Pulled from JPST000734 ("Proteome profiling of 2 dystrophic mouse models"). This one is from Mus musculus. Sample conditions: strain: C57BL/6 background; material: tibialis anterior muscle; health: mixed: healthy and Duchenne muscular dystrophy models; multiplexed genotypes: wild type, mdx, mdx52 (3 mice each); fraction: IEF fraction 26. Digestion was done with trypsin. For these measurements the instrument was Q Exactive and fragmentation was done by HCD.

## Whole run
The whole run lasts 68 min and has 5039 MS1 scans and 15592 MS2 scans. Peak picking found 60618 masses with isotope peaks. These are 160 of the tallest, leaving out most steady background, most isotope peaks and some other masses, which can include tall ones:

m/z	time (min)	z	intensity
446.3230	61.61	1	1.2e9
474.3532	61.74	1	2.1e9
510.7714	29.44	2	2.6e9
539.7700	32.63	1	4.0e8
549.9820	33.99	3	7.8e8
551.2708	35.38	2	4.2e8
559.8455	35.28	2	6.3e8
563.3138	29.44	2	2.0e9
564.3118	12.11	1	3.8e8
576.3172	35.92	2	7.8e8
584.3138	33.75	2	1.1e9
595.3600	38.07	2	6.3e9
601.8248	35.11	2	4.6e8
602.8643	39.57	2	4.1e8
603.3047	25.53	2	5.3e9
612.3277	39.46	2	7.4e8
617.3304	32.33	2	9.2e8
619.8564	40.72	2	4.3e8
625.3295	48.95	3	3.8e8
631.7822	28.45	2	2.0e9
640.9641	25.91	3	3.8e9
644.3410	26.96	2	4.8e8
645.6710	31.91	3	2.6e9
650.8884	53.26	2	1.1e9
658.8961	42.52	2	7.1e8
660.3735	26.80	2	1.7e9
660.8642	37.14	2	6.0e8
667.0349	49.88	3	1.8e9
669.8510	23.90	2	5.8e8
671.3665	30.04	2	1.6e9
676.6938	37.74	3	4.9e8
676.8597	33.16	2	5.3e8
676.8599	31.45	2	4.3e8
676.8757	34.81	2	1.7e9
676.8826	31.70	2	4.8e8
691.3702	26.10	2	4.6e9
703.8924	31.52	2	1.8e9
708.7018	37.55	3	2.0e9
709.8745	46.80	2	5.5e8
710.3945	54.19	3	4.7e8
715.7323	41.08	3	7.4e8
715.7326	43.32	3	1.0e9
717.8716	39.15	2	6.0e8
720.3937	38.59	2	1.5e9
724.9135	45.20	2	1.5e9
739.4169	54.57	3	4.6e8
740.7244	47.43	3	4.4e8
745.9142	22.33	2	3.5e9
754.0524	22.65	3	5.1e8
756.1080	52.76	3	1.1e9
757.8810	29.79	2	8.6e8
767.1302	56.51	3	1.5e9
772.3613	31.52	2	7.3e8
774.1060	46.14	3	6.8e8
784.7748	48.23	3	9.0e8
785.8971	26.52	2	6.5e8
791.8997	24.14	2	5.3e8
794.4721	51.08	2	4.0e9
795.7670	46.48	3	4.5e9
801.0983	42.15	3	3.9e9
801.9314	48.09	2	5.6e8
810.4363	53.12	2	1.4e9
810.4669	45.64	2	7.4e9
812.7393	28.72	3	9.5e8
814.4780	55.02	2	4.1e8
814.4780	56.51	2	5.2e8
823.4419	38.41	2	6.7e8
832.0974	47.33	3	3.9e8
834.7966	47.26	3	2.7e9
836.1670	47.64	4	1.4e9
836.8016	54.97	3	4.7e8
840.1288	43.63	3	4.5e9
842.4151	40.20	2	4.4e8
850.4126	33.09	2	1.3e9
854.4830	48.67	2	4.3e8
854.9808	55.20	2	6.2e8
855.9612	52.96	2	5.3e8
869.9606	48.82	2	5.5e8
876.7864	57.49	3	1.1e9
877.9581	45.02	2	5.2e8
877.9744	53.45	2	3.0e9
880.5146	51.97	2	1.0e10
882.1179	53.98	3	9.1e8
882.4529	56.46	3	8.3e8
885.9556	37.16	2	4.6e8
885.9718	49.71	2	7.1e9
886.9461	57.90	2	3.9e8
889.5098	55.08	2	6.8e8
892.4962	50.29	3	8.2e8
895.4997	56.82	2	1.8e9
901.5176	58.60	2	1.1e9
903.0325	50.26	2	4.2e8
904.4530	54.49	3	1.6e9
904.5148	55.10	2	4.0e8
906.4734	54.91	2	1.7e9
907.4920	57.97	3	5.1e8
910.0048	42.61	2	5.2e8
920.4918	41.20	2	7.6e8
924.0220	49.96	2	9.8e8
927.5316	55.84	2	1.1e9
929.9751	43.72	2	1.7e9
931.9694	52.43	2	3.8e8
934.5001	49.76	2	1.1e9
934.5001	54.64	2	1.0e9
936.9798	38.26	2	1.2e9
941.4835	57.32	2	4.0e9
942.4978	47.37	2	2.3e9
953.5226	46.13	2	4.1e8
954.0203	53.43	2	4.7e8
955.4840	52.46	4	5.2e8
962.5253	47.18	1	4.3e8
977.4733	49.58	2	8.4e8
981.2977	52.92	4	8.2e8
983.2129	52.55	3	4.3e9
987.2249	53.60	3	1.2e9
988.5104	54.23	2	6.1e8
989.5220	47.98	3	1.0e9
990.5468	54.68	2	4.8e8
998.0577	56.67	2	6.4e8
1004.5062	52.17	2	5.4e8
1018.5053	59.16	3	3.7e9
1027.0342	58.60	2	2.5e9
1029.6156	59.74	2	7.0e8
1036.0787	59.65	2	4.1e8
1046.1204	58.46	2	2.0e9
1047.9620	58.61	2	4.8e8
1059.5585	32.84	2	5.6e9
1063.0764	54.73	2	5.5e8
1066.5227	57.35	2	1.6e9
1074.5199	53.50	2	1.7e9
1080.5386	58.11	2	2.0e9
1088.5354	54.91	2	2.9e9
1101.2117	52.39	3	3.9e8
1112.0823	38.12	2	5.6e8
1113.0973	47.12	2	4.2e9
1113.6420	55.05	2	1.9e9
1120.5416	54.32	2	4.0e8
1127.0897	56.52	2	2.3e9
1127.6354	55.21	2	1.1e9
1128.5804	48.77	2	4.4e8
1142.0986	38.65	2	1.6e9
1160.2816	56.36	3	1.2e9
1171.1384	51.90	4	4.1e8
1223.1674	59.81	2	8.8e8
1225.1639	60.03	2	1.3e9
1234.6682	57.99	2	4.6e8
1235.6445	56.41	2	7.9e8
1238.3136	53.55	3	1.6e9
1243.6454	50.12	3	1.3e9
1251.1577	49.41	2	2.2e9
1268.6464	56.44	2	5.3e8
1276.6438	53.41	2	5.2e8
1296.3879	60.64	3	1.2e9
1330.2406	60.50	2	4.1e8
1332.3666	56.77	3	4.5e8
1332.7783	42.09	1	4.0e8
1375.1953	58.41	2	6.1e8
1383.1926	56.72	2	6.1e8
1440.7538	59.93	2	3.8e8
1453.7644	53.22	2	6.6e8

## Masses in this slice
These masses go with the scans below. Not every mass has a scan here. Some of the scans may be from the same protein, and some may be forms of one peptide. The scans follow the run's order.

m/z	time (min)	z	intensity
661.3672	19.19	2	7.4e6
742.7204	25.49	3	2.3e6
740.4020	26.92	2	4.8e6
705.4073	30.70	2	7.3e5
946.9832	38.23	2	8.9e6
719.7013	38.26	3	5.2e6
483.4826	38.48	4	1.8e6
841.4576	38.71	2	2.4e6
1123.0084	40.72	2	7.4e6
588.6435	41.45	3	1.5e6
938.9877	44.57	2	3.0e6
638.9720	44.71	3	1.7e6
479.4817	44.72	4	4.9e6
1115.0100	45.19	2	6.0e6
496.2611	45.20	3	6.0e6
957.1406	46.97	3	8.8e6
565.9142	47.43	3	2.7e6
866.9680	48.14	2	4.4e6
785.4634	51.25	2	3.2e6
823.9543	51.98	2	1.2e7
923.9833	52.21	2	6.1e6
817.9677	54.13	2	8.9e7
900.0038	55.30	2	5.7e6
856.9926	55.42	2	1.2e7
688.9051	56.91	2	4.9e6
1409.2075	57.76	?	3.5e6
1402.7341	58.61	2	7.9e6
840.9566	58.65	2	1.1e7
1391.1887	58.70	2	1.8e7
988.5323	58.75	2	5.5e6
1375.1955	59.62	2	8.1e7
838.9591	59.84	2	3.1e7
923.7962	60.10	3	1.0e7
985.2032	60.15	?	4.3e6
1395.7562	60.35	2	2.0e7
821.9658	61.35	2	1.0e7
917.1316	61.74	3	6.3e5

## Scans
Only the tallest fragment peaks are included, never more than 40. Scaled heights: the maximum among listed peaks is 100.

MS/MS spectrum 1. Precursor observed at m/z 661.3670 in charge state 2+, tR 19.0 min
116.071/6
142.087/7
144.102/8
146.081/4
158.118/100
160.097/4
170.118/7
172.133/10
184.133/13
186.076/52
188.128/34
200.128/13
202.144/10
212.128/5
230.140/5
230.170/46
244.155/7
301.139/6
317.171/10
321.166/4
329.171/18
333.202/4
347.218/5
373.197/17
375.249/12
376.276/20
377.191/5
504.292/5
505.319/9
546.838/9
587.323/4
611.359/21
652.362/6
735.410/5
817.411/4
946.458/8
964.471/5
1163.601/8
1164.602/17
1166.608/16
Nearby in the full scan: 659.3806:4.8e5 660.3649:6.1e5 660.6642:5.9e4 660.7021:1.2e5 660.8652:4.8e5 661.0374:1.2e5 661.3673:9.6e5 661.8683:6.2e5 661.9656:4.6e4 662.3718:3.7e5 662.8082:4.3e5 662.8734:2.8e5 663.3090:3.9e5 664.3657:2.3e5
Best candidate: no peptide assigned

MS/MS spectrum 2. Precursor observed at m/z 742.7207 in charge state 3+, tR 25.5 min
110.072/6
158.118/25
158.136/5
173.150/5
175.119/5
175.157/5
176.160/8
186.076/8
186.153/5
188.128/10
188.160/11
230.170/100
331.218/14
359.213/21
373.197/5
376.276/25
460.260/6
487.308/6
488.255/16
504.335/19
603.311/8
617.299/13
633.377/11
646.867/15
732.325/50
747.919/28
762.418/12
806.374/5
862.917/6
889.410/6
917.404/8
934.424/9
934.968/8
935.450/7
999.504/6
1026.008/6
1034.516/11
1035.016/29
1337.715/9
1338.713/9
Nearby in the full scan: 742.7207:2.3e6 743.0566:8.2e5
Best candidate: (+229.16)-EEEDGQW(+3.99)K(+229.16)EEQK(+229.16) (prob. 90%)
Marked peaks: 230.170: intact tag, 331.218: a1, 359.213: b1, 373.197: y4-NH3^2, 376.276: y1, 460.260: a2, 487.308: y2-NH3, 488.255: b2, 504.335: y2, 617.299: b3, 633.377: y3, 646.867: y6-NH3^2, 732.325: b4, 747.919: y8^2, 762.418: y4, 889.410: a6, 917.404: b6

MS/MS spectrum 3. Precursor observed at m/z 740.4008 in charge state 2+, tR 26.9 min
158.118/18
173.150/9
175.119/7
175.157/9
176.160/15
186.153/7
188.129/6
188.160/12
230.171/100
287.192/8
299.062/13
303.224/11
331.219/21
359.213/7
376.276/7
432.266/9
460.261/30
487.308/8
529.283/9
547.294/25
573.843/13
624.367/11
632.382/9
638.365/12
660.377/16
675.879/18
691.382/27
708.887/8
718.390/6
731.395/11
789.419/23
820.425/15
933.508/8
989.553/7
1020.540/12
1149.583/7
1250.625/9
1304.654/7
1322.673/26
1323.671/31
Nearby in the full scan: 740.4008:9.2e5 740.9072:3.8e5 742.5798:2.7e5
Best candidate: (+229.16)-TESIEK(+229.16)EGE (prob. 99%)
Marked peaks: 230.171: intact tag, 303.224: a1, 331.219: b1, 432.266: a2, 460.261: b2, 487.308: internal EK(+229.16), 529.283: b3-H2O, 547.294: b3, 573.843: b6^2, 632.382: a4, 638.365: b7^2, 660.377: b4, 691.382: y4, 731.395: precursor-H2O^2, 789.419: b5, 820.425: y5, 933.508: y6, 1020.540: y7, 1149.583: y8

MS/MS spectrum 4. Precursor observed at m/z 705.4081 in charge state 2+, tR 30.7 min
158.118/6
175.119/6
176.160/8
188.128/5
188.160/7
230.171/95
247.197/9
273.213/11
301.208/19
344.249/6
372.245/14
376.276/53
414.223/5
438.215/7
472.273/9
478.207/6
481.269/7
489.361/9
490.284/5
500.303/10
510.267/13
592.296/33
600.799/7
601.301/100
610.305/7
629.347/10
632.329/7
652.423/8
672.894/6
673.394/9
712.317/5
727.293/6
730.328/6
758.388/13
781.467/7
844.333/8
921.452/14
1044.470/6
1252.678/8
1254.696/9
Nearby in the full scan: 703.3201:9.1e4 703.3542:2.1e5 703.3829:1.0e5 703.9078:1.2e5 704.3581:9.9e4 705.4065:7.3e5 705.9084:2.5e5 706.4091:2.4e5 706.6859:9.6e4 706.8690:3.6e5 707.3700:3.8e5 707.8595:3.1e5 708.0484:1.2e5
Best candidate: (+229.16)-AAQEEYIK(+229.16) (prob. 99%)
Marked peaks: 230.171: intact tag, 273.213: a1, 301.208: b1, 344.249: a2, 372.245: b2, 376.276: y1, 489.361: y2, 500.303: b3, 629.347: b4, 652.423: y3, 758.388: b5, 781.467: y4, 921.452: b6

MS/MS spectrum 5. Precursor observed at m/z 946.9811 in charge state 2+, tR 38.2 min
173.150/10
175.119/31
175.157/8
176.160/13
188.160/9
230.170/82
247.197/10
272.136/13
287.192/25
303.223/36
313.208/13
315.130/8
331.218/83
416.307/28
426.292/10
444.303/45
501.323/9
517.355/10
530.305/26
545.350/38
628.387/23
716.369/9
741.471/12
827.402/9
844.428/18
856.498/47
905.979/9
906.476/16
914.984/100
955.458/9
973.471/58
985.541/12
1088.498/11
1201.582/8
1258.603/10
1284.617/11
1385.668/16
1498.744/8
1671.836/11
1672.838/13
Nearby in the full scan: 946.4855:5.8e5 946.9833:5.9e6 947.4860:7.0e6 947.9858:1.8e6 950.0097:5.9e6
Best candidate: (+229.16)-TITM(+15.99)LDEQGEQLNR (prob. 99%)
Marked peaks: 175.119: y1, 230.170: intact tag, 272.136: y2-NH3, 303.223: a1, 315.130: internal EQG, 331.218: b1, 416.307: a2, 426.292: b2-H2O, 444.303: b2, 517.355: a3, 530.305: y4, 545.350: b3, 628.387: b4-CH4SO, 716.369: y6, 741.471: b5-CH4SO, 827.402: y7-NH3, 844.428: y7, 856.498: b6-CH4SO, 914.984: precursor-CH4SO^2, 955.458: y8-H2O, 973.471: y8, 985.541: b7-CH4SO, 1088.498: y9, 1201.582: y10, 1284.617: y11-CH4SO, 1385.668: y12-CH4SO, 1498.744: y13-CH4SO

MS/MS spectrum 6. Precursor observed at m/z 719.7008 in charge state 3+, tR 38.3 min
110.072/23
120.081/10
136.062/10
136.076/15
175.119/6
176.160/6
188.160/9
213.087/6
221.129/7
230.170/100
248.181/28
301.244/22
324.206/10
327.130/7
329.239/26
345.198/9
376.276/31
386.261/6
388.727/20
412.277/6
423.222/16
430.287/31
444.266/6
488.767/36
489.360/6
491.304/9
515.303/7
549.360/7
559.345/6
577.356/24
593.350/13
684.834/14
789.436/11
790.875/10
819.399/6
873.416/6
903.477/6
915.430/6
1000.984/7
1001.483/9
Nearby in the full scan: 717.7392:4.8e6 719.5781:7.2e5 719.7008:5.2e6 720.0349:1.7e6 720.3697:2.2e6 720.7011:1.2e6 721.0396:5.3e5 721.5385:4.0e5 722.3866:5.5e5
Best candidate: (+229.16)-VTFPDNYDAEERDK(+229.16) (prob. 99%)
Marked peaks: 120.081: Imm-F, 136.076: Imm-Y, 213.087: internal PD, 230.170: intact tag, 301.244: a1, 324.206: y3^2, 327.130: internal PDN, 329.239: b1, 376.276: y1, 388.727: y4^2, 412.277: b2-H2O, 430.287: b2, 488.767: y6^2, 491.304: y2, 549.360: a3, 559.345: b3-H2O, 577.356: b3, 684.834: y9^2, 789.436: b5, 790.875: y11^2, 903.477: b6

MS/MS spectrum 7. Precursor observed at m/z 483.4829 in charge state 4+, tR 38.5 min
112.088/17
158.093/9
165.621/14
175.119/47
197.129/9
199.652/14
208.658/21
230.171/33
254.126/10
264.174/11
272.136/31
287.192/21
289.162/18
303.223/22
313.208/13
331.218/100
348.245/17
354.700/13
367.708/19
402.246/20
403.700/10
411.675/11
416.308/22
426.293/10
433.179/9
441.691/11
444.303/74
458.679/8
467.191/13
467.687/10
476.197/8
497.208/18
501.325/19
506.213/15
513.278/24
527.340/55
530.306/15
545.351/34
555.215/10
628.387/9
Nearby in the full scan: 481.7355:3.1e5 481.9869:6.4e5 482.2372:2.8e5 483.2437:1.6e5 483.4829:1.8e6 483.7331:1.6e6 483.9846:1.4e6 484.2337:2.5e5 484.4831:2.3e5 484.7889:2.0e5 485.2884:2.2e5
Relative to scan 5, this peptide measures about 37.95 Da heavier. Shared peaks include scan 5's b1, b2, b3, y1 and y4.
Best candidate: (+229.16)-TITM(+15.99)LDEQGEQLNR + a calcium ion in place of two protons (+37.947 Da) (site open) (prob. 90%)
Marked peaks: 112.088: Imm-R-NH3, 158.093: y1-NH3, 175.119: y1, 230.171: intact tag, 272.136: y2-NH3, 289.162: y2, 303.223: a1, 331.218: b1, 402.246: y3, 416.308: a2, 426.293: b2-H2O, 433.179: y7-NH3^2, 441.691: y7^2, 444.303: b2, 497.208: y8-H2O^2, 506.213: y8^2, 513.278: y4-NH3, 527.340: b3-H2O, 530.306: y4, 545.351: b3, 555.215: y9-NH3^2, 628.387: b4-CH4SO

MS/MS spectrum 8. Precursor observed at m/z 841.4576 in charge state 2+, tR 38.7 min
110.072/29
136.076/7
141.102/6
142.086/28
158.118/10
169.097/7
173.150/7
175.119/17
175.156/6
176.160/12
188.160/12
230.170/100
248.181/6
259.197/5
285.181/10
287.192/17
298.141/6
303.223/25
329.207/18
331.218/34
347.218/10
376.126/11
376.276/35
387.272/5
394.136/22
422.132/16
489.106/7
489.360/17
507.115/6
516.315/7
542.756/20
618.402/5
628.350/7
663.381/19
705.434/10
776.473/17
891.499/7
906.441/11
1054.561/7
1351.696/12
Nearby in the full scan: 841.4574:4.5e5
Best candidate: (+229.16)-TPAQ(+0.98)YDASELK(+229.16) (prob. 95%)
Marked peaks: 136.076: Imm-Y, 230.170: intact tag, 298.141: internal PAQ(+0.98), 303.223: a1, 331.218: b1, 376.276: y1, 489.360: y2, 618.402: y3, 628.350: b4, 705.434: y4, 776.473: y5, 891.499: y6, 906.441: b6, 1054.561: y7, 1351.696: y10

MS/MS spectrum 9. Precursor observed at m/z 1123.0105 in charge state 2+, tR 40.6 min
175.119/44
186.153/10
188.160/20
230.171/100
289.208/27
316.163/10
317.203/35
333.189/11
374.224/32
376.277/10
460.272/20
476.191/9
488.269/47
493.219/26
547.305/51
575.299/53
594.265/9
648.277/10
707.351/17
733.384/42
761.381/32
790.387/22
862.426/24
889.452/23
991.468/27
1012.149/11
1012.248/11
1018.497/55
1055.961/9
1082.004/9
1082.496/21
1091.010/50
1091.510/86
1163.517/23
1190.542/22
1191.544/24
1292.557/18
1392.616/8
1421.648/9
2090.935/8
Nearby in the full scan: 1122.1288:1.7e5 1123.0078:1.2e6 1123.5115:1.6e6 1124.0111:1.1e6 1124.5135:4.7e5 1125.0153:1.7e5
Best candidate: (+229.16)-SGNSWTEGDEVM(+15.99)LTC(+57.02)SAR (prob. 99%)
Marked peaks: 175.119: y1, 230.171: intact tag, 289.208: a1, 316.163: y3-NH3, 317.203: b1, 333.189: y3, 374.224: b2, 460.272: a3, 476.191: y4-NH3, 488.269: b3, 493.219: y4, 547.305: a4, 575.299: b4, 594.265: y5, 707.351: y6, 733.384: a5, 761.381: b5, 790.387: y7-CH4SO, 862.426: b6, 889.452: y8-CH4SO, 991.468: b7, 1018.497: y9-CH4SO, 1082.496: y9, 1091.010: precursor-CH4SO^2, 1091.510: precursor-CH4SO^2 isotope, 1163.517: b9, 1190.542: y11-CH4SO, 1191.544: y11-CH4SO isotope, 1292.557: b10

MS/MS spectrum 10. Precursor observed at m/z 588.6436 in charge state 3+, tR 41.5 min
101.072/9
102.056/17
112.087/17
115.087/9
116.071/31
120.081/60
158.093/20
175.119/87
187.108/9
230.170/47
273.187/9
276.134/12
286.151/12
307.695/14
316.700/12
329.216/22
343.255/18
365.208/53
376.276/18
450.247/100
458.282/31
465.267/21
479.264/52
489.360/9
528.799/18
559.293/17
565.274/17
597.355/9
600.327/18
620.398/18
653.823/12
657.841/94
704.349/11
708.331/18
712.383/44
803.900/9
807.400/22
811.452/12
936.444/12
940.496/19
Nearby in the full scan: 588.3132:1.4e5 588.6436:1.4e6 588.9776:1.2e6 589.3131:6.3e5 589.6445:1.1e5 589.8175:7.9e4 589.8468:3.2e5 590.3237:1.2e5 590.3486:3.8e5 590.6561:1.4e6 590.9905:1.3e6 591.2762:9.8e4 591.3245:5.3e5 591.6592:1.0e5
Best candidate: (+229.16)-LDRDVEVE(+14.02)DFQR (prob. 90%)
Marked peaks: 101.072: Imm-Q, 102.056: Imm-E, 112.087: Imm-R-NH3, 120.081: Imm-F, 158.093: y1-NH3, 175.119: y1, 230.170: intact tag, 276.134: internal FQ, 286.151: y2-NH3, 307.695: b3^2, 343.255: b1, 365.208: b4^2, 450.247: y3, 458.282: b2, 479.264: b6^2, 528.799: b7^2, 565.274: y4, 597.355: b3-NH3, 600.327: b8^2, 653.823: y10^2, 657.841: b9^2, 708.331: y5, 712.383: b4-NH3, 807.400: y6, 811.452: b5-NH3, 936.444: y7, 940.496: b6-NH3

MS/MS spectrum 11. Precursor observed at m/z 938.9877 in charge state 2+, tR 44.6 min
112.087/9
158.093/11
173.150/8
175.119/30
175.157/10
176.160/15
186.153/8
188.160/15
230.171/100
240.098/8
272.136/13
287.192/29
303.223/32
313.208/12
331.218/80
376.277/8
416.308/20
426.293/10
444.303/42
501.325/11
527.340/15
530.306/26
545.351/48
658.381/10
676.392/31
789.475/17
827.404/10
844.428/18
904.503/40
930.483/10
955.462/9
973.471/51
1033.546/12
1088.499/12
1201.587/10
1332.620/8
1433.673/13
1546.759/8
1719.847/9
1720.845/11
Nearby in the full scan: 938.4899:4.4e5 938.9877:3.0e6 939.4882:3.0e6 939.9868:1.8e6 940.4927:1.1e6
Against scan 5, this peptide measures about 15.99 Da lighter. Recurring here: scan 5's b2, b3, y1, y4, y7, y8, y9 and y10.
Best candidate: (+229.16)-TITMLDEQGEQLNR (prob. 99%)
Marked peaks: 112.087: Imm-R-NH3, 158.093: y1-NH3, 175.119: y1, 230.171: intact tag, 272.136: y2-NH3, 303.223: a1, 331.218: b1, 416.308: a2, 426.293: b2-H2O, 444.303: b2, 527.340: b3-H2O, 530.306: y4, 545.351: b3, 658.381: b4-H2O, 676.392: b4, 789.475: b5, 827.404: y7-NH3, 844.428: y7, 904.503: b6, 955.462: y8-H2O, 973.471: y8, 1033.546: b7, 1088.499: y9, 1201.587: y10, 1332.620: y11, 1433.673: y12, 1546.759: y13

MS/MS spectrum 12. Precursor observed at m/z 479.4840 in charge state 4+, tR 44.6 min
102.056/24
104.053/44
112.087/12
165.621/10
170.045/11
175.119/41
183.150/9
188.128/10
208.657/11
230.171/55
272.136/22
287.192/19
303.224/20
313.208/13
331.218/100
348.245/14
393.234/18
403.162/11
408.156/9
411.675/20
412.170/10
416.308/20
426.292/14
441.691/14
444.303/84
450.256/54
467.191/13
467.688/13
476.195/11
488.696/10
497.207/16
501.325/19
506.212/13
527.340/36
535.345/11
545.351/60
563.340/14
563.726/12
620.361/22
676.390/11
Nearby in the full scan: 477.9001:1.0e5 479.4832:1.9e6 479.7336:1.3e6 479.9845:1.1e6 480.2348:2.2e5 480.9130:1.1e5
Compared with scan 7, the neutral mass is about 16.00 Da lighter. Recurring here: scan 7's b1, b2, b3, y1, y7^2 and y8^2.
Best candidate: (+229.16)-TITMLDEQGEQLNR with a calcium ion in place of two protons (+37.947 Da); the site is not settled (prob. 90%)
Marked peaks: 102.056: Imm-E, 104.053: Imm-M, 112.087: Imm-R-NH3, 175.119: y1, 230.171: intact tag, 272.136: y2-NH3, 303.224: a1, 331.218: b1, 416.308: a2, 426.292: b2-H2O, 441.691: y7^2, 444.303: b2, 497.207: y8-H2O^2, 506.212: y8^2, 527.340: b3-H2O, 545.351: b3, 563.726: y9^2, 676.390: b4

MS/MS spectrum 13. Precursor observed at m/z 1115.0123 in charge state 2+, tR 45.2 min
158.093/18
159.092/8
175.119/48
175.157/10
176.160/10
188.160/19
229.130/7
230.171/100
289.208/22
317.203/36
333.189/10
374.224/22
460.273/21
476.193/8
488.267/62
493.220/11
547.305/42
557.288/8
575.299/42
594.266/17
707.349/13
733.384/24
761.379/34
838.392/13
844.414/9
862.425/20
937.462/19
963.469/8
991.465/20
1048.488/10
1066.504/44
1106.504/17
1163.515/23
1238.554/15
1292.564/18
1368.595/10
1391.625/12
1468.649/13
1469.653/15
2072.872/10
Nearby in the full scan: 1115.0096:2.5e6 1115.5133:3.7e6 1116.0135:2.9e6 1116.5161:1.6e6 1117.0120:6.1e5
Relative to scan 9, the neutral mass is about 16.00 Da lighter. Shared peaks include that scan's b7, b9, b10, y1, y3, y4, y5 and y6. Shifted by that mass: scan 9's y9 to 1066.504.
Best candidate: (+229.16)-SGNSWTEGDEVMLTC(+57.02)SAR (prob. 99%)
Marked peaks: 158.093: y1-NH3, 159.092: Imm-W, 175.119: y1, 229.130: y2-NH3, 230.171: intact tag, 289.208: a1, 317.203: b1, 333.189: y3, 374.224: b2, 460.273: a3, 476.193: y4-NH3, 488.267: b3, 493.220: y4, 547.305: a4, 557.288: b4-H2O, 575.299: b4, 594.266: y5, 707.349: y6, 733.384: a5, 761.379: b5, 838.392: y7, 844.414: b6-H2O, 862.425: b6, 937.462: y8, 963.469: a7, 991.465: b7, 1048.488: b8, 1066.504: y9, 1106.504: precursor-NH3^2, 1163.515: b9, 1238.554: y11, 1292.564: b10, 1391.625: b11, 1468.649: y13, 1469.653: y13 isotope

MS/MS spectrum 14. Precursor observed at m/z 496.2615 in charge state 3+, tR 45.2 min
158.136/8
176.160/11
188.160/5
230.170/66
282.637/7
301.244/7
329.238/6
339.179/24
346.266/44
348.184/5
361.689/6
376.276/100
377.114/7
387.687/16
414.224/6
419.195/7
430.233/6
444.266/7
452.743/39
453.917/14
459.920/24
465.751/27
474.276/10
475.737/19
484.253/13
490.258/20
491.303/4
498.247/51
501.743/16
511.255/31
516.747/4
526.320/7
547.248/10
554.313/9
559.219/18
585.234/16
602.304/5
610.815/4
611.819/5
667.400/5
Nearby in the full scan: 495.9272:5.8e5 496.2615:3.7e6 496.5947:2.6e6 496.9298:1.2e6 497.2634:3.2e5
Best candidate: no reliable match

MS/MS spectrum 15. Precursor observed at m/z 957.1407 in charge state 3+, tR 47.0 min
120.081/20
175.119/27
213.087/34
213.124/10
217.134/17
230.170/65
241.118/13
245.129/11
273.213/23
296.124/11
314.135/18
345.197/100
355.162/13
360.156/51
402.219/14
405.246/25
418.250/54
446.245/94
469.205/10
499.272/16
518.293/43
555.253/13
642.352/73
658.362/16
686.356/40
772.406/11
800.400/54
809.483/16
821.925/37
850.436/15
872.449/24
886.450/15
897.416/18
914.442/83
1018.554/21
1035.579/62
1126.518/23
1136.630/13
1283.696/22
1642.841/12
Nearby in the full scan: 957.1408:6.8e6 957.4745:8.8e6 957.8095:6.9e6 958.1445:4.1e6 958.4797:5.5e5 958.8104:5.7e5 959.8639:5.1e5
Best candidate: (+229.16)-DTPE(+14.02)NNPDTPFDFTPENYK(+229.16)R (prob. 90%)
Marked peaks: 120.081: Imm-F, 175.119: y1, 213.087: internal PD, 213.124: internal PE(+14.02)-CO, 217.134: internal PF-CO, 230.170: intact tag, 241.118: internal PE(+14.02), 245.129: internal PF, 296.124: internal PDT-H2O, 314.135: internal PDT, 345.197: b1, 355.162: internal PE(+14.02)N, 360.156: internal PFD, 405.246: y4^2, 418.250: a2, 446.245: b2, 469.205: internal PE(+14.02)NN, 518.293: y6^2, 642.352: y8^2, 658.362: a4, 686.356: b4, 772.406: a5, 800.400: b5, 809.483: y4, 821.925: y11^2, 872.449: y12^2, 886.450: a6, 897.416: b6-NH3, 914.442: b6, 1018.554: y6-NH3, 1035.579: y6, 1126.518: b8, 1136.630: y7, 1283.696: y8, 1642.841: y11

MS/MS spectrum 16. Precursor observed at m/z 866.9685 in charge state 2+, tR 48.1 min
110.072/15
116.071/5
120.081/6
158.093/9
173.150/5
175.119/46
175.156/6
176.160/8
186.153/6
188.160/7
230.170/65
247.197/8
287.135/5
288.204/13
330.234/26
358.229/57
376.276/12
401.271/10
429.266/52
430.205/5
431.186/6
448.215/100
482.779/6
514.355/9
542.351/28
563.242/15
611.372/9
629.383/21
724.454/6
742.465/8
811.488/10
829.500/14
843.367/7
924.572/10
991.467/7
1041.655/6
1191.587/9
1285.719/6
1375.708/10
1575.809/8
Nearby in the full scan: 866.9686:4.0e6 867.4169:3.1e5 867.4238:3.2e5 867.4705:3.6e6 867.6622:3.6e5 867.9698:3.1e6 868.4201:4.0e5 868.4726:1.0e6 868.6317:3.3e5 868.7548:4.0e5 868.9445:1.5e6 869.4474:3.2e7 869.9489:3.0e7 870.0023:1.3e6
Best candidate: (+229.16)-QAISLSLVEDGSER (prob. 99%)
Marked peaks: 158.093: y1-NH3, 175.119: y1, 230.170: intact tag, 287.135: y2-NH3, 330.234: a1, 358.229: b1, 401.271: a2, 429.266: b2, 430.205: y4-H2O, 431.186: y4-NH3, 448.215: y4, 514.355: a3, 542.351: b3, 563.242: y5, 611.372: b4-H2O, 629.383: b4, 724.454: b5-H2O, 742.465: b5, 811.488: b6-H2O, 829.500: b6, 924.572: b7-H2O, 991.467: y9, 1041.655: b8, 1191.587: y11, 1285.719: b10, 1375.708: y13

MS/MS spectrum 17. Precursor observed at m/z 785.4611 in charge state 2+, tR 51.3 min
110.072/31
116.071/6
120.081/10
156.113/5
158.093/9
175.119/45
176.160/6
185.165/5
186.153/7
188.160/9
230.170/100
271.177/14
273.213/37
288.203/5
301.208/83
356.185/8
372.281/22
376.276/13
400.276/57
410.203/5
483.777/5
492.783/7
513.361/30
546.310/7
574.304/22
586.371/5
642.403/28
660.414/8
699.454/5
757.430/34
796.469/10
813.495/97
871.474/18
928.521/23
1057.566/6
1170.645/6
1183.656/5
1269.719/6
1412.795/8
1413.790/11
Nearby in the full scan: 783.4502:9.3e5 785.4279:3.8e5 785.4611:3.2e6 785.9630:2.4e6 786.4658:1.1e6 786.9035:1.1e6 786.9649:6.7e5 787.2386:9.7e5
Best candidate: (+229.16)-AVLEN(+0.98)NLGAAVLR (prob. 99%)
Marked peaks: 158.093: y1-NH3, 175.119: y1, 230.170: intact tag, 271.177: y2-NH3, 273.213: a1, 288.203: y2, 301.208: b1, 372.281: a2, 400.276: b2, 513.361: b3, 586.371: y6, 642.403: b4, 699.454: y7, 757.430: b5, 796.469: y8-NH3, 813.495: y8, 871.474: b6, 928.521: y9, 1057.566: y10, 1170.645: y11, 1183.656: b10, 1269.719: y12

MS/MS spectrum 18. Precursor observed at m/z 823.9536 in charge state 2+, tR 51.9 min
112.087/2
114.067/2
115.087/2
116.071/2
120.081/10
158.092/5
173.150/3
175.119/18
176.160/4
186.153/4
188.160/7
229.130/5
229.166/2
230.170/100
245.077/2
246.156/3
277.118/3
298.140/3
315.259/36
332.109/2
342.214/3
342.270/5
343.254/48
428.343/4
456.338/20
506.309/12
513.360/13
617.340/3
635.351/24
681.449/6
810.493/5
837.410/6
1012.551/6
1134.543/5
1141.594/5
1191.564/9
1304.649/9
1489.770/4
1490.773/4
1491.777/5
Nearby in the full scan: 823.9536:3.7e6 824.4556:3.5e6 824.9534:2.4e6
Best candidate: (+229.16)-ILGPAESDEFLAR (prob. 99%)
Marked peaks: 112.087: Imm-R-NH3, 120.081: Imm-F, 158.092: y1-NH3, 175.119: y1, 229.130: y2-NH3, 230.170: intact tag, 245.077: internal DE, 246.156: y2, 277.118: internal EF, 298.140: internal PAE, 315.259: a1, 332.109: internal ESD, 342.214: y3-NH3, 343.254: b1, 428.343: a2, 456.338: b2, 506.309: y4, 513.360: b3, 617.340: y5-H2O, 635.351: y5, 681.449: b5, 810.493: b6, 837.410: y7, 1012.551: b8, 1134.543: y10, 1141.594: b9, 1191.564: y11, 1304.649: y12

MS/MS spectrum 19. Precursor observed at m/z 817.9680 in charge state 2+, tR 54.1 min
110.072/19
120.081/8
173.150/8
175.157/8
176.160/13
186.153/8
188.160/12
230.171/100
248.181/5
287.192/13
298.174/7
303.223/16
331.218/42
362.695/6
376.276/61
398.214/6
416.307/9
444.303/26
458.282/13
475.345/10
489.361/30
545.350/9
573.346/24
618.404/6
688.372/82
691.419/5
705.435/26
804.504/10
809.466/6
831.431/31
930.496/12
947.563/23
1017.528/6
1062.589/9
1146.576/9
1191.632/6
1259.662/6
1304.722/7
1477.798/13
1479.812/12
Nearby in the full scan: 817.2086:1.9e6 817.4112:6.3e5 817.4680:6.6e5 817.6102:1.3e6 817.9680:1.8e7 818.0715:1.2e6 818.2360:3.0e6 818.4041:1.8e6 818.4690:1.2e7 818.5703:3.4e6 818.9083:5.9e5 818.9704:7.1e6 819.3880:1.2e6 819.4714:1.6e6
Best candidate: (+229.16)-TLEEEVTEVK(+229.16) (prob. 75%); or none of these (prob. 25%)
Marked peaks: 230.171: intact tag, 303.223: a1, 331.218: b1, 376.276: y1, 416.307: a2, 444.303: b2, 475.345: y2, 545.350: a3, 573.346: b3, 705.435: y4, 804.504: y5, 831.431: b5, 930.496: b6, 1062.589: y7, 1191.632: y8, 1259.662: b9, 1304.722: y9

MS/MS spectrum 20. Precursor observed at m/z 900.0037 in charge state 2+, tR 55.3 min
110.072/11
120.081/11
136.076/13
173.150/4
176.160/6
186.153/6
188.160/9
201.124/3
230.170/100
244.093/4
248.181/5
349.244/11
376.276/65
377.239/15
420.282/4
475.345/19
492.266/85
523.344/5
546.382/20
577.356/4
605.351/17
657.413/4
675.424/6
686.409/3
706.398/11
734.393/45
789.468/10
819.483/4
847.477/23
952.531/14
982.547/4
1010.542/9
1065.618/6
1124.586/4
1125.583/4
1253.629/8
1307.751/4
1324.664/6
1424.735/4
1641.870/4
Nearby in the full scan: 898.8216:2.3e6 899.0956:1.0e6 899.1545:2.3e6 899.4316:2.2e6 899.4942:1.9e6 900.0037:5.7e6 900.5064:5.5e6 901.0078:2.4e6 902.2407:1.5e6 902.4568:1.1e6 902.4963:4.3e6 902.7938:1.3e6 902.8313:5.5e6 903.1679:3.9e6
Best candidate: (+229.16)-FDLELYNEAVK(+229.16) (prob. 99%)
Marked peaks: 120.081: Imm-F, 136.076: Imm-Y, 230.170: intact tag, 244.093: internal NE, 349.244: a1, 376.276: y1, 377.239: b1, 475.345: y2, 492.266: b2, 546.382: y3, 577.356: a3, 605.351: b3, 657.413: y4-H2O, 675.424: y4, 706.398: a4, 734.393: b4, 789.468: y5, 819.483: a5, 847.477: b5, 952.531: y6, 982.547: a6, 1010.542: b6, 1065.618: y7, 1124.586: b7, 1125.583: b7 isotope, 1253.629: b8, 1307.751: y9, 1324.664: b9

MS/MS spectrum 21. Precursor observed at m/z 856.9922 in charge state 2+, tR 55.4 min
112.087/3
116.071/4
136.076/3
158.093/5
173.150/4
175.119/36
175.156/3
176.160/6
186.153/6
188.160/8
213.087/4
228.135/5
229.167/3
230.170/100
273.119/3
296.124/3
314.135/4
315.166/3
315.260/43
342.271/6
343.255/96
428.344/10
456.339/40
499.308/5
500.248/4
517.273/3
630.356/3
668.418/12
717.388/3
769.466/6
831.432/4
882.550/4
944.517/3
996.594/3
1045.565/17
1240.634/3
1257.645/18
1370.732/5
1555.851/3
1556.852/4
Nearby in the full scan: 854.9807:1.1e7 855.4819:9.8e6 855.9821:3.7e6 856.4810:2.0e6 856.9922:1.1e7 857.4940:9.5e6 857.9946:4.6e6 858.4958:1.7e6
Best candidate: (+229.16)-LLPDTINSINLDR (prob. 99%)
Marked peaks: 112.087: Imm-R-NH3, 158.093: y1-NH3, 175.119: y1, 213.087: internal PD, 228.135: internal IN, 230.170: intact tag, 273.119: y2-NH3, 296.124: internal PDT-H2O, 314.135: internal PDT, 315.166: internal INS, 315.260: a1, 343.255: b1, 428.344: a2, 456.339: b2, 500.248: y4-NH3, 517.273: y4, 630.356: y5, 668.418: b4, 717.388: y6, 769.466: b5, 831.432: y7, 882.550: b6, 944.517: y8, 996.594: b7, 1045.565: y9, 1257.645: y11, 1370.732: y12

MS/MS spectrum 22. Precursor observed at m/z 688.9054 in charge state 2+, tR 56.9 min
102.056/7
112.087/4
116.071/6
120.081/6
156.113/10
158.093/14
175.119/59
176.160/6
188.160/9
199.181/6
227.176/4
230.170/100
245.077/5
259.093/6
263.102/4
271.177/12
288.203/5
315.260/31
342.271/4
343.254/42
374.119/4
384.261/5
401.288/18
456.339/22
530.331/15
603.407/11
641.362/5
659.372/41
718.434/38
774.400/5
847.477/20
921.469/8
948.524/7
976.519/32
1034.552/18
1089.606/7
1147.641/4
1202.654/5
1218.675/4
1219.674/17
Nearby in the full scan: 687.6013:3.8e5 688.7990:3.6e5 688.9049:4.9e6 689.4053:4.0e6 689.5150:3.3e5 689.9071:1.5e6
Best candidate: (+229.16)-ILFDEELLR (prob. 99%)
Marked peaks: 102.056: Imm-E, 112.087: Imm-R-NH3, 120.081: Imm-F, 158.093: y1-NH3, 175.119: y1, 199.181: internal LL-CO, 227.176: internal LL, 230.170: intact tag, 245.077: internal DE, 259.093: internal EE, 263.102: internal FD, 271.177: y2-NH3, 288.203: y2, 315.260: a1, 343.254: b1, 374.119: internal DEE, 384.261: y3-NH3, 401.288: y3, 456.339: b2, 530.331: y4, 603.407: b3, 641.362: y5-H2O, 659.372: y5, 718.434: b4, 774.400: y6, 847.477: b5, 921.469: y7, 948.524: a6, 976.519: b6, 1034.552: y8, 1089.606: b7

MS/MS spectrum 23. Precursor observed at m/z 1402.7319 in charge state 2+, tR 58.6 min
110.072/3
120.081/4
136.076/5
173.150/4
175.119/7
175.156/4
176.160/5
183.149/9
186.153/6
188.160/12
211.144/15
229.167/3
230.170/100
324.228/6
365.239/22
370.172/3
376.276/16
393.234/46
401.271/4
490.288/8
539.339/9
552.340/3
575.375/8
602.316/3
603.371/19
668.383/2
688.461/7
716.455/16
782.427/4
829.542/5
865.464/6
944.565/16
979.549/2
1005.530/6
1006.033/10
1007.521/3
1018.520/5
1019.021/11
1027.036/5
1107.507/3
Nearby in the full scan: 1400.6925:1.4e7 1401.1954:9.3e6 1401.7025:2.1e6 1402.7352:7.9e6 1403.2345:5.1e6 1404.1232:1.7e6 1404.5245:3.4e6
Best candidate: (+229.16)-YPLIIDPSGQATEFIM(+15.99)NEYK(+229.16) as its M+1 isotope (prob. 50%); or (+229.16)-YPLIIDPSGQ(+0.98)ATEFIM(+15.99)NEYK(+229.16) (prob. 40%)
A deamidated peptide is hard to tell from a heavier isotope of the unmodified one.
Marked peaks (first sequence): 120.081: Imm-F, 136.076: Imm-Y, 183.149: internal PL-CO, 211.144: internal PL, 230.170: intact tag, 324.228: internal PLI, 365.239: a1, 370.172: internal PSGQ, 376.276: y1, 393.234: b1, 490.288: b2, 539.339: y2, 552.340: internal PLIID, 575.375: a3, 603.371: b3, 668.383: y3, 688.461: a4, 716.455: b4, 782.427: y4, 829.542: b5, 865.464: y5-CH4SO, 944.565: b6

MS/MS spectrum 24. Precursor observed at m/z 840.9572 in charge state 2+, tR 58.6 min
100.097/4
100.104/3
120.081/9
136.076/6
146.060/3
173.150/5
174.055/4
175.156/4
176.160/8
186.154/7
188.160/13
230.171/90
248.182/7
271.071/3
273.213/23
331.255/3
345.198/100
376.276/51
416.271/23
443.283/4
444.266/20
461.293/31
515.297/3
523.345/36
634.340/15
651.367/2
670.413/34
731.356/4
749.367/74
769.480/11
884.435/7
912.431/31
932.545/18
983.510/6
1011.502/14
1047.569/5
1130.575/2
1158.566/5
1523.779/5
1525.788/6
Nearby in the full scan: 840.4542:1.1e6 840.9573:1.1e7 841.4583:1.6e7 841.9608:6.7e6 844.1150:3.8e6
Best candidate: (+229.16)-DVW(+3.99)DYVFFK(+229.16) (prob. 90%)
Marked peaks: 120.081: Imm-F, 136.076: Imm-Y, 230.171: intact tag, 345.198: b1, 376.276: y1, 416.271: a2, 444.266: b2, 523.345: y2, 634.340: b3, 670.413: y3, 731.356: b4-H2O, 749.367: b4, 769.480: y4, 884.435: a5, 912.431: b5, 932.545: y5, 983.510: a6, 1011.502: b6, 1047.569: y6, 1130.575: a7, 1158.566: b7

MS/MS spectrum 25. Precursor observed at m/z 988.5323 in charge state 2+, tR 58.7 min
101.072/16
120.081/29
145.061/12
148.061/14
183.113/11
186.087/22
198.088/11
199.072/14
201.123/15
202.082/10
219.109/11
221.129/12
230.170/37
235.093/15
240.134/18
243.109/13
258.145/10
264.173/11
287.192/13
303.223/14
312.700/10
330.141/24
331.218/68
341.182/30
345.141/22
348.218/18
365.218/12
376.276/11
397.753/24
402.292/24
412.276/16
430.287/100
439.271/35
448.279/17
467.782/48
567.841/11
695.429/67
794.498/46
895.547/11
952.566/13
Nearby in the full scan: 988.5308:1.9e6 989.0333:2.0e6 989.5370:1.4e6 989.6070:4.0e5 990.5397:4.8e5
Best candidate: (+229.16)-TVPPAVTGVTFLSGGQSE (prob. 90%)
Marked peaks: 101.072: Imm-Q, 120.081: Imm-F, 145.061: internal SG, 148.061: y1, 183.113: internal VT-H2O, 186.087: internal GQ, 201.123: internal VT, 202.082: internal SGG, 230.170: intact tag, 235.093: y2, 240.134: internal VTG-H2O, 243.109: internal GGQ, 258.145: internal VTG, 303.223: a1, 330.141: internal SGGQ, 331.218: b1, 345.141: y3-H2O, 365.218: internal VPPA, 402.292: a2, 412.276: b2-H2O, 430.287: b2, 695.429: b5, 794.498: b6, 895.547: b7, 952.566: b8

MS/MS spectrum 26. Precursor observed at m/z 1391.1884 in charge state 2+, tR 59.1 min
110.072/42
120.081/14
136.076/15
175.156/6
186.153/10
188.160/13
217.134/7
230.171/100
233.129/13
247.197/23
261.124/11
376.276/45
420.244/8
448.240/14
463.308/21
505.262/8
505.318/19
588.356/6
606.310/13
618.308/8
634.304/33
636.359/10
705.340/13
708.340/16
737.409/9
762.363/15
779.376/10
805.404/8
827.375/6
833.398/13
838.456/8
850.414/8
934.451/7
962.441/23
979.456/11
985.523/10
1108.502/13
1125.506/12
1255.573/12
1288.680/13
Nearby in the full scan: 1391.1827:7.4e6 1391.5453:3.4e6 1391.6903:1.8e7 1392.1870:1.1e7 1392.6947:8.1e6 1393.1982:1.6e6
Best candidate: (+229.16)-W(+31.99)GEAGAEYVVESTGVFTTMEK(+229.16) (prob. 90%)
Marked peaks: 120.081: Imm-F, 136.076: Imm-Y, 230.171: intact tag, 376.276: y1, 420.244: a1, 448.240: b1, 505.262: b2, 505.318: y2, 606.310: a3, 634.304: b3, 636.359: y3, 705.340: b4, 737.409: y4, 762.363: b5, 805.404: a6, 833.398: b6, 838.456: y5, 934.451: a7, 962.441: b7, 985.523: y6, 1125.506: b8

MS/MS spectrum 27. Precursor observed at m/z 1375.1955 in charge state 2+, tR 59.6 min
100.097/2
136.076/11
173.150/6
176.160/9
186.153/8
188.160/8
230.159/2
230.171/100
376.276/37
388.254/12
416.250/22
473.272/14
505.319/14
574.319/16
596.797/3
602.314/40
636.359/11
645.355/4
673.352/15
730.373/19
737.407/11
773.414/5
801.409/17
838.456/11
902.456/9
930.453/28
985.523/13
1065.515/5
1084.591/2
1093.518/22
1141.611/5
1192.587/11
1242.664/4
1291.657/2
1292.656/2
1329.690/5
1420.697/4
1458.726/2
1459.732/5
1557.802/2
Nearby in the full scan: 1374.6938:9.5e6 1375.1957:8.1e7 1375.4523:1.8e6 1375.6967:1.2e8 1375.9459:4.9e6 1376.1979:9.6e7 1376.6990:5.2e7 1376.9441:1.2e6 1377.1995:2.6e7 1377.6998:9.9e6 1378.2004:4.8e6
Relative to scan 26, this peptide measures about 31.99 Da lighter. Shared peaks include that scan's y1, y2, y3, y4, y5 and y6. Shifted by that mass: that scan's b1 to 416.250, b2 to 473.272, b3 to 602.314, b4 to 673.352, b5 to 730.373.
Best candidate: (+229.16)-WGEAGAEYVVESTGVFTTMEK(+229.16) (prob. 99%)
Marked peaks: 136.076: Imm-Y, 230.171: intact tag, 376.276: y1, 388.254: a1, 416.250: b1, 473.272: b2, 505.319: y2, 574.319: a3, 602.314: b3, 636.359: y3, 645.355: a4, 673.352: b4, 730.373: b5, 737.407: y4, 773.414: a6, 801.409: b6, 838.456: y5, 902.456: a7, 930.453: b7, 985.523: y6, 1065.515: a8, 1084.591: y7, 1093.518: b8, 1141.611: y8, 1192.587: b9, 1242.664: y9, 1291.657: b10, 1292.656: b10 isotope, 1329.690: y10, 1420.697: b11, 1458.726: y11, 1557.802: y12

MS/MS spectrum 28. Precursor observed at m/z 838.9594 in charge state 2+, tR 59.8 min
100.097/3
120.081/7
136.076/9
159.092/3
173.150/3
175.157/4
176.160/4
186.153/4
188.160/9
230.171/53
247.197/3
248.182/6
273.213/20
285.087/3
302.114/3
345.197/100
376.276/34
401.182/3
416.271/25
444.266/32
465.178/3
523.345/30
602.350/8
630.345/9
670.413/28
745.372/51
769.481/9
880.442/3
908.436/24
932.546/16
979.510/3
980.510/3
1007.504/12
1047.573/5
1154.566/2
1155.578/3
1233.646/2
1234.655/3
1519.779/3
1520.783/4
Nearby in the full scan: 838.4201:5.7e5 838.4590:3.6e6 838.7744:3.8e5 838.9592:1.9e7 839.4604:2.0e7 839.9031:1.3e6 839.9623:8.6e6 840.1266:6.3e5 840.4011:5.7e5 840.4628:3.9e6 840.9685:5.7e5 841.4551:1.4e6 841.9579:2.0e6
Compared with scan 24, the neutral mass is about 4.00 Da lighter. Shared peaks include that scan's b1, b2, y1, y2, y3, y4, y5 and y6. Shifted by that mass: that scan's b3 to 630.345, b4 to 745.372, b5 to 908.436, b6 to 1007.504, b7 to 1154.566.
Best candidate: (+229.16)-DVWDYVFFK(+229.16) (prob. 99%)
Marked peaks: 120.081: Imm-F, 136.076: Imm-Y, 159.092: Imm-W, 230.171: intact tag, 302.114: internal WD, 345.197: b1, 376.276: y1, 401.182: internal VWD, 416.271: a2, 444.266: b2, 465.178: internal WDY, 523.345: y2, 602.350: a3, 630.345: b3, 670.413: y3, 745.372: b4, 769.481: y4, 880.442: a5, 908.436: b5, 932.546: y5, 979.510: a6, 980.510: a6 isotope, 1007.504: b6, 1047.573: y6, 1154.566: b7, 1155.578: b7 isotope, 1233.646: y7, 1234.655: y7 isotope

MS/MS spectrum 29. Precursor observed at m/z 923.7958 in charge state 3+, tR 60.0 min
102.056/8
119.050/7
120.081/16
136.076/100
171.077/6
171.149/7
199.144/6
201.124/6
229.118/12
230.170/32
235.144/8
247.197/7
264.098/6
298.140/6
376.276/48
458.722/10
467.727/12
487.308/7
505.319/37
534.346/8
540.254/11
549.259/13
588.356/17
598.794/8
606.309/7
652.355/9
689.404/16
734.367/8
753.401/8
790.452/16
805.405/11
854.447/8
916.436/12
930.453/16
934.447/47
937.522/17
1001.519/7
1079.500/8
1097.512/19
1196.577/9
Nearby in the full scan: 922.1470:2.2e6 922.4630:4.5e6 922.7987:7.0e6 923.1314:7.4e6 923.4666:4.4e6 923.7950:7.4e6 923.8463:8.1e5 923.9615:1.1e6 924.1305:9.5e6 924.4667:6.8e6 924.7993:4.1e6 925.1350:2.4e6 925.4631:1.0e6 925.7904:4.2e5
Best candidate: (+229.16)-W(+3.99)GEAGAEYVVESTGVFTTM(+15.99)EK(+229.16) (prob. 85%); or none of these (prob. 15%)
Marked peaks: 102.056: Imm-E, 120.081: Imm-F, 136.076: Imm-Y, 171.149: internal VV-CO, 199.144: internal VV, 201.124: internal VE-CO, 229.118: internal VE, 230.170: intact tag, 376.276: y1, 487.308: y2-H2O, 505.319: y2, 588.356: y3-CH4SO, 606.309: b3, 652.355: y3, 689.404: y4-CH4SO, 734.367: b5, 753.401: y4, 790.452: y5-CH4SO, 805.405: b6, 854.447: y5, 916.436: b7-H2O, 934.447: b7, 937.522: y6-CH4SO, 1001.519: y6, 1079.500: b8-H2O, 1097.512: b8, 1196.577: b9

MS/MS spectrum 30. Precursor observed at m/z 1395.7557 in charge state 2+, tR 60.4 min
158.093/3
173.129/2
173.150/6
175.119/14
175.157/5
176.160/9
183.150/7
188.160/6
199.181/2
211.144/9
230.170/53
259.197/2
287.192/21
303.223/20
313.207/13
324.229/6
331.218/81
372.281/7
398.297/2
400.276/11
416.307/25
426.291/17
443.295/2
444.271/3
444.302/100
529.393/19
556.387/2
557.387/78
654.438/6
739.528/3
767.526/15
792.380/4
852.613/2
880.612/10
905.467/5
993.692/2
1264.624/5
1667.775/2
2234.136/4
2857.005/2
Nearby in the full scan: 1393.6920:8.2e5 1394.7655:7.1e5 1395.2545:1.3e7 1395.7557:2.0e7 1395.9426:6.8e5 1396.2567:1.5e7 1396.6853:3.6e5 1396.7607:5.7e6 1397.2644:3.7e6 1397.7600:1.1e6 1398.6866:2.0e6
Best candidate: (+229.16)-TLLPLLLESSTESAAEISSNSLER as its M+1 isotope (prob. 90%)
Marked peaks: 158.093: y1-NH3, 175.119: y1, 183.150: internal LP-CO, 211.144: internal LP, 230.170: intact tag, 303.223: a1, 324.229: internal LLP, 331.218: b1, 416.307: a2, 426.291: b2-H2O, 444.302: b2, 529.393: a3, 557.387: b3, 654.438: b4, 739.528: a5, 767.526: b5, 792.380: y7, 852.613: a6, 880.612: b6, 905.467: y8, 993.692: b7, 1667.775: y16

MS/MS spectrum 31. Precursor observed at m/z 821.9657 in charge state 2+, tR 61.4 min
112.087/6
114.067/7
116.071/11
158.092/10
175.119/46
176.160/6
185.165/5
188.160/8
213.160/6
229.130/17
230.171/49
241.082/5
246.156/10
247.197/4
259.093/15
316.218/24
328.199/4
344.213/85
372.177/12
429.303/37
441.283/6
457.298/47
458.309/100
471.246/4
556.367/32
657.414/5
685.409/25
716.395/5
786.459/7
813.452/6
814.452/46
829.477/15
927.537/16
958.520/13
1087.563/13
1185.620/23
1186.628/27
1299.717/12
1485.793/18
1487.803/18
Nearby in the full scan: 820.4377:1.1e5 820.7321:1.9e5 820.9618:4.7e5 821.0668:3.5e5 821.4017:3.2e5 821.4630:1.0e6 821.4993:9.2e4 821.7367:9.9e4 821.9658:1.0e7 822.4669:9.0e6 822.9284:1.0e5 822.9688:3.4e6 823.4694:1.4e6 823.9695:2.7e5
Best candidate: (+229.16)-NIVEEIE(+14.02)DLVAR (prob. 70%); or (+229.16)-NIVEEIED(+14.02)LVAR (prob. 20%)
The site of the modification is ambiguous.
Marked peaks (first sequence): 112.087: Imm-R-NH3, 158.092: y1-NH3, 175.119: y1, 185.165: internal IV-CO, 213.160: internal IV, 229.130: y2-NH3, 230.171: intact tag, 241.082: internal EE-H2O, 246.156: y2, 259.093: internal EE, 316.218: a1, 328.199: y3-NH3, 344.213: b1, 372.177: internal EEI, 429.303: a2, 441.283: y4-NH3, 457.298: b2, 458.309: y4, 471.246: y8-NH3^2, 556.367: b3, 657.414: a4, 685.409: b4, 716.395: y6, 786.459: a5, 813.452: precursor-NH3^2, 814.452: b5, 829.477: y7, 927.537: b6, 958.520: y8, 1087.563: y9, 1185.620: b8, 1186.628: y10, 1299.717: y11

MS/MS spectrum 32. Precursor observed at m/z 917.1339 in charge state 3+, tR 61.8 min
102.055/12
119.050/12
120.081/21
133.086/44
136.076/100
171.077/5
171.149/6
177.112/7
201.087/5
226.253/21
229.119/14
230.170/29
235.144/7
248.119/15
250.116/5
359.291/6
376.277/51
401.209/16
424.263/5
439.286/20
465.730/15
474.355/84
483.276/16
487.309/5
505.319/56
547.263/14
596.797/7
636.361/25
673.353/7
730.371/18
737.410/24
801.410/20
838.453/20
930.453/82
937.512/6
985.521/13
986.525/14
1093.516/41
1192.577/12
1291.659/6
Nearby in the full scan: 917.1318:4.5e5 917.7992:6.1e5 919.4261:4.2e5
The same neutral mass as scan 27, in a different charge state, but 2 min later. Recurring here: scan 27's b9, b10, y1, y2, y3, y4, y5 and y6.
Best candidate: (+229.16)-WGEAGAEYVVESTGVFTTMEK(+229.16) (prob. 99%)
Marked peaks: 102.055: Imm-E, 120.081: Imm-F, 136.076: Imm-Y, 201.087: internal EA, 229.119: internal VE, 230.170: intact tag, 376.277: y1, 487.309: y2-H2O, 505.319: y2, 636.361: y3, 673.353: b4, 730.371: b5, 737.410: y4, 801.410: b6, 838.453: y5, 930.453: b7, 985.521: y6, 986.525: y6 isotope, 1093.516: b8, 1192.577: b9, 1291.659: b10

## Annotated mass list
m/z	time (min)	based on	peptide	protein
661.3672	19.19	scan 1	unknown	-
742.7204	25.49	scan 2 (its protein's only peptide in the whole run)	(+229.16)-EEEDGQW(+3.99)K(+229.16)EEQK(+229.16)	Sec13 (rests on one peptide)
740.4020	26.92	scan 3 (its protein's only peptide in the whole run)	(+229.16)-TESIEK(+229.16)EGE	Hmgn3 (rests on one peptide)
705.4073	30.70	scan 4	(+229.16)-AAQEEYIK(+229.16)	Aldoa
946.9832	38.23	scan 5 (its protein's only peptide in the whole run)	(+229.16)-TITM(+15.99)LDEQGEQLNR	Snap23 (rests on one peptide)
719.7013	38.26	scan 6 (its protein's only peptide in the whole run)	(+229.16)-VTFPDNYDAEERDK(+229.16)	Adprhl1 (rests on one peptide)
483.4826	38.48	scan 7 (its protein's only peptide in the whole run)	(+229.16)-TITM(+15.99)LDEQGEQLNR, carrying a calcium ion in place of two protons (+37.947 Da) at an undetermined site	Snap23 (rests on one peptide)
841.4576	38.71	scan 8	(+229.16)-TPAQ(+0.98)YDASELK(+229.16)	Anxa2
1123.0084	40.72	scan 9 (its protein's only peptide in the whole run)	(+229.16)-SGNSWTEGDEVM(+15.99)LTC(+57.02)SAR	Bcam (rests on one peptide)
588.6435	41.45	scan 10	(+229.16)-LDRDVEVE(+14.02)DFQR	Lama4
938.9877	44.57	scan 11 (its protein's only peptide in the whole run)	(+229.16)-TITMLDEQGEQLNR	Snap23 (rests on one peptide)
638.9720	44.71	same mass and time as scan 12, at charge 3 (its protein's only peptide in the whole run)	(+229.16)-TITMLDEQGEQLNR, carrying a calcium ion in place of two protons (+37.947 Da) at an undetermined site	Snap23 (rests on one peptide)
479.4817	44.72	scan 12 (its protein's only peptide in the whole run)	(+229.16)-TITMLDEQGEQLNR and a calcium ion in place of two protons (+37.947 Da), position not fixed by the fragments	Snap23 (rests on one peptide)
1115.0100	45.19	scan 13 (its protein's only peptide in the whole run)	(+229.16)-SGNSWTEGDEVMLTC(+57.02)SAR	Bcam (rests on one peptide)
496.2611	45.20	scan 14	unknown	-
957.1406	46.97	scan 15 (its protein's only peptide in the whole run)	(+229.16)-DTPE(+14.02)NNPDTPFDFTPENYK(+229.16)R	Ndufv2 (rests on one peptide)
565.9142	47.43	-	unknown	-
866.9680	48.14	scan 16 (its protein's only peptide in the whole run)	(+229.16)-QAISLSLVEDGSER	Tjap1 (rests on one peptide)
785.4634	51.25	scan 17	(+229.16)-AVLEN(+0.98)NLGAAVLR	Mat2b
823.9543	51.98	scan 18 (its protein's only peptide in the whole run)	(+229.16)-ILGPAESDEFLAR	Ubr4 (rests on one peptide)
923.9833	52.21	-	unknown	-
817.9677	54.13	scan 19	(+229.16)-TLEEEVTEVK(+229.16) (uncertain)	-
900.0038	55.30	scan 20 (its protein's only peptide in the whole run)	(+229.16)-FDLELYNEAVK(+229.16)	Rpa3 (rests on one peptide)
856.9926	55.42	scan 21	(+229.16)-LLPDTINSINLDR	Ckap5
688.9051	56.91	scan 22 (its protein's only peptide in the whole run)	(+229.16)-ILFDEELLR	Gsdme (rests on one peptide)
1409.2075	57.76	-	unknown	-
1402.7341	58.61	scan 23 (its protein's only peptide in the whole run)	(+229.16)-YPLIIDPSGQATEFIM(+15.99)NEYK(+229.16) as its M+1 isotope (uncertain)	Dync1h1 (rests on one peptide)
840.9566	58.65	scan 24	(+229.16)-DVW(+3.99)DYVFFK(+229.16)	Lars1
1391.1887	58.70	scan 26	(+229.16)-W(+31.99)GEAGAEYVVESTGVFTTMEK(+229.16)	Gapdh
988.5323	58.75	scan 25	(+229.16)-TVPPAVTGVTFLSGGQSE	Aldoa
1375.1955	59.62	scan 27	(+229.16)-WGEAGAEYVVESTGVFTTMEK(+229.16)	Gapdh
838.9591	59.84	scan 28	(+229.16)-DVWDYVFFK(+229.16)	Lars1
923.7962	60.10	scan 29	(+229.16)-W(+3.99)GEAGAEYVVESTGVFTTM(+15.99)EK(+229.16)	Gapdh
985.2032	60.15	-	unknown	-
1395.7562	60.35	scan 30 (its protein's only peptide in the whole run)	(+229.16)-TLLPLLLESSTESAAEISSNSLER as its M+1 isotope	Ubr4 (rests on one peptide)
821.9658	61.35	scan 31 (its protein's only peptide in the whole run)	(+229.16)-NIVEEIE(+14.02)DLVAR (site uncertain)	Rpn2 (rests on one peptide)
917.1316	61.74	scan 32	(+229.16)-WGEAGAEYVVESTGVFTTMEK(+229.16)	Gapdh

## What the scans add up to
- Scans 4 and 25: 2 peptides of Fructose-bisphosphate aldolase A (Aldoa, P05064). These scans cover residues 260-277 and 323-330 of its 364 residues.
- Scans 18 and 30: 2 peptides of E3 ubiquitin-protein ligase UBR4 (Ubr4, A2AN08). These scans cover residues 1312-1348 of its 5180 residues.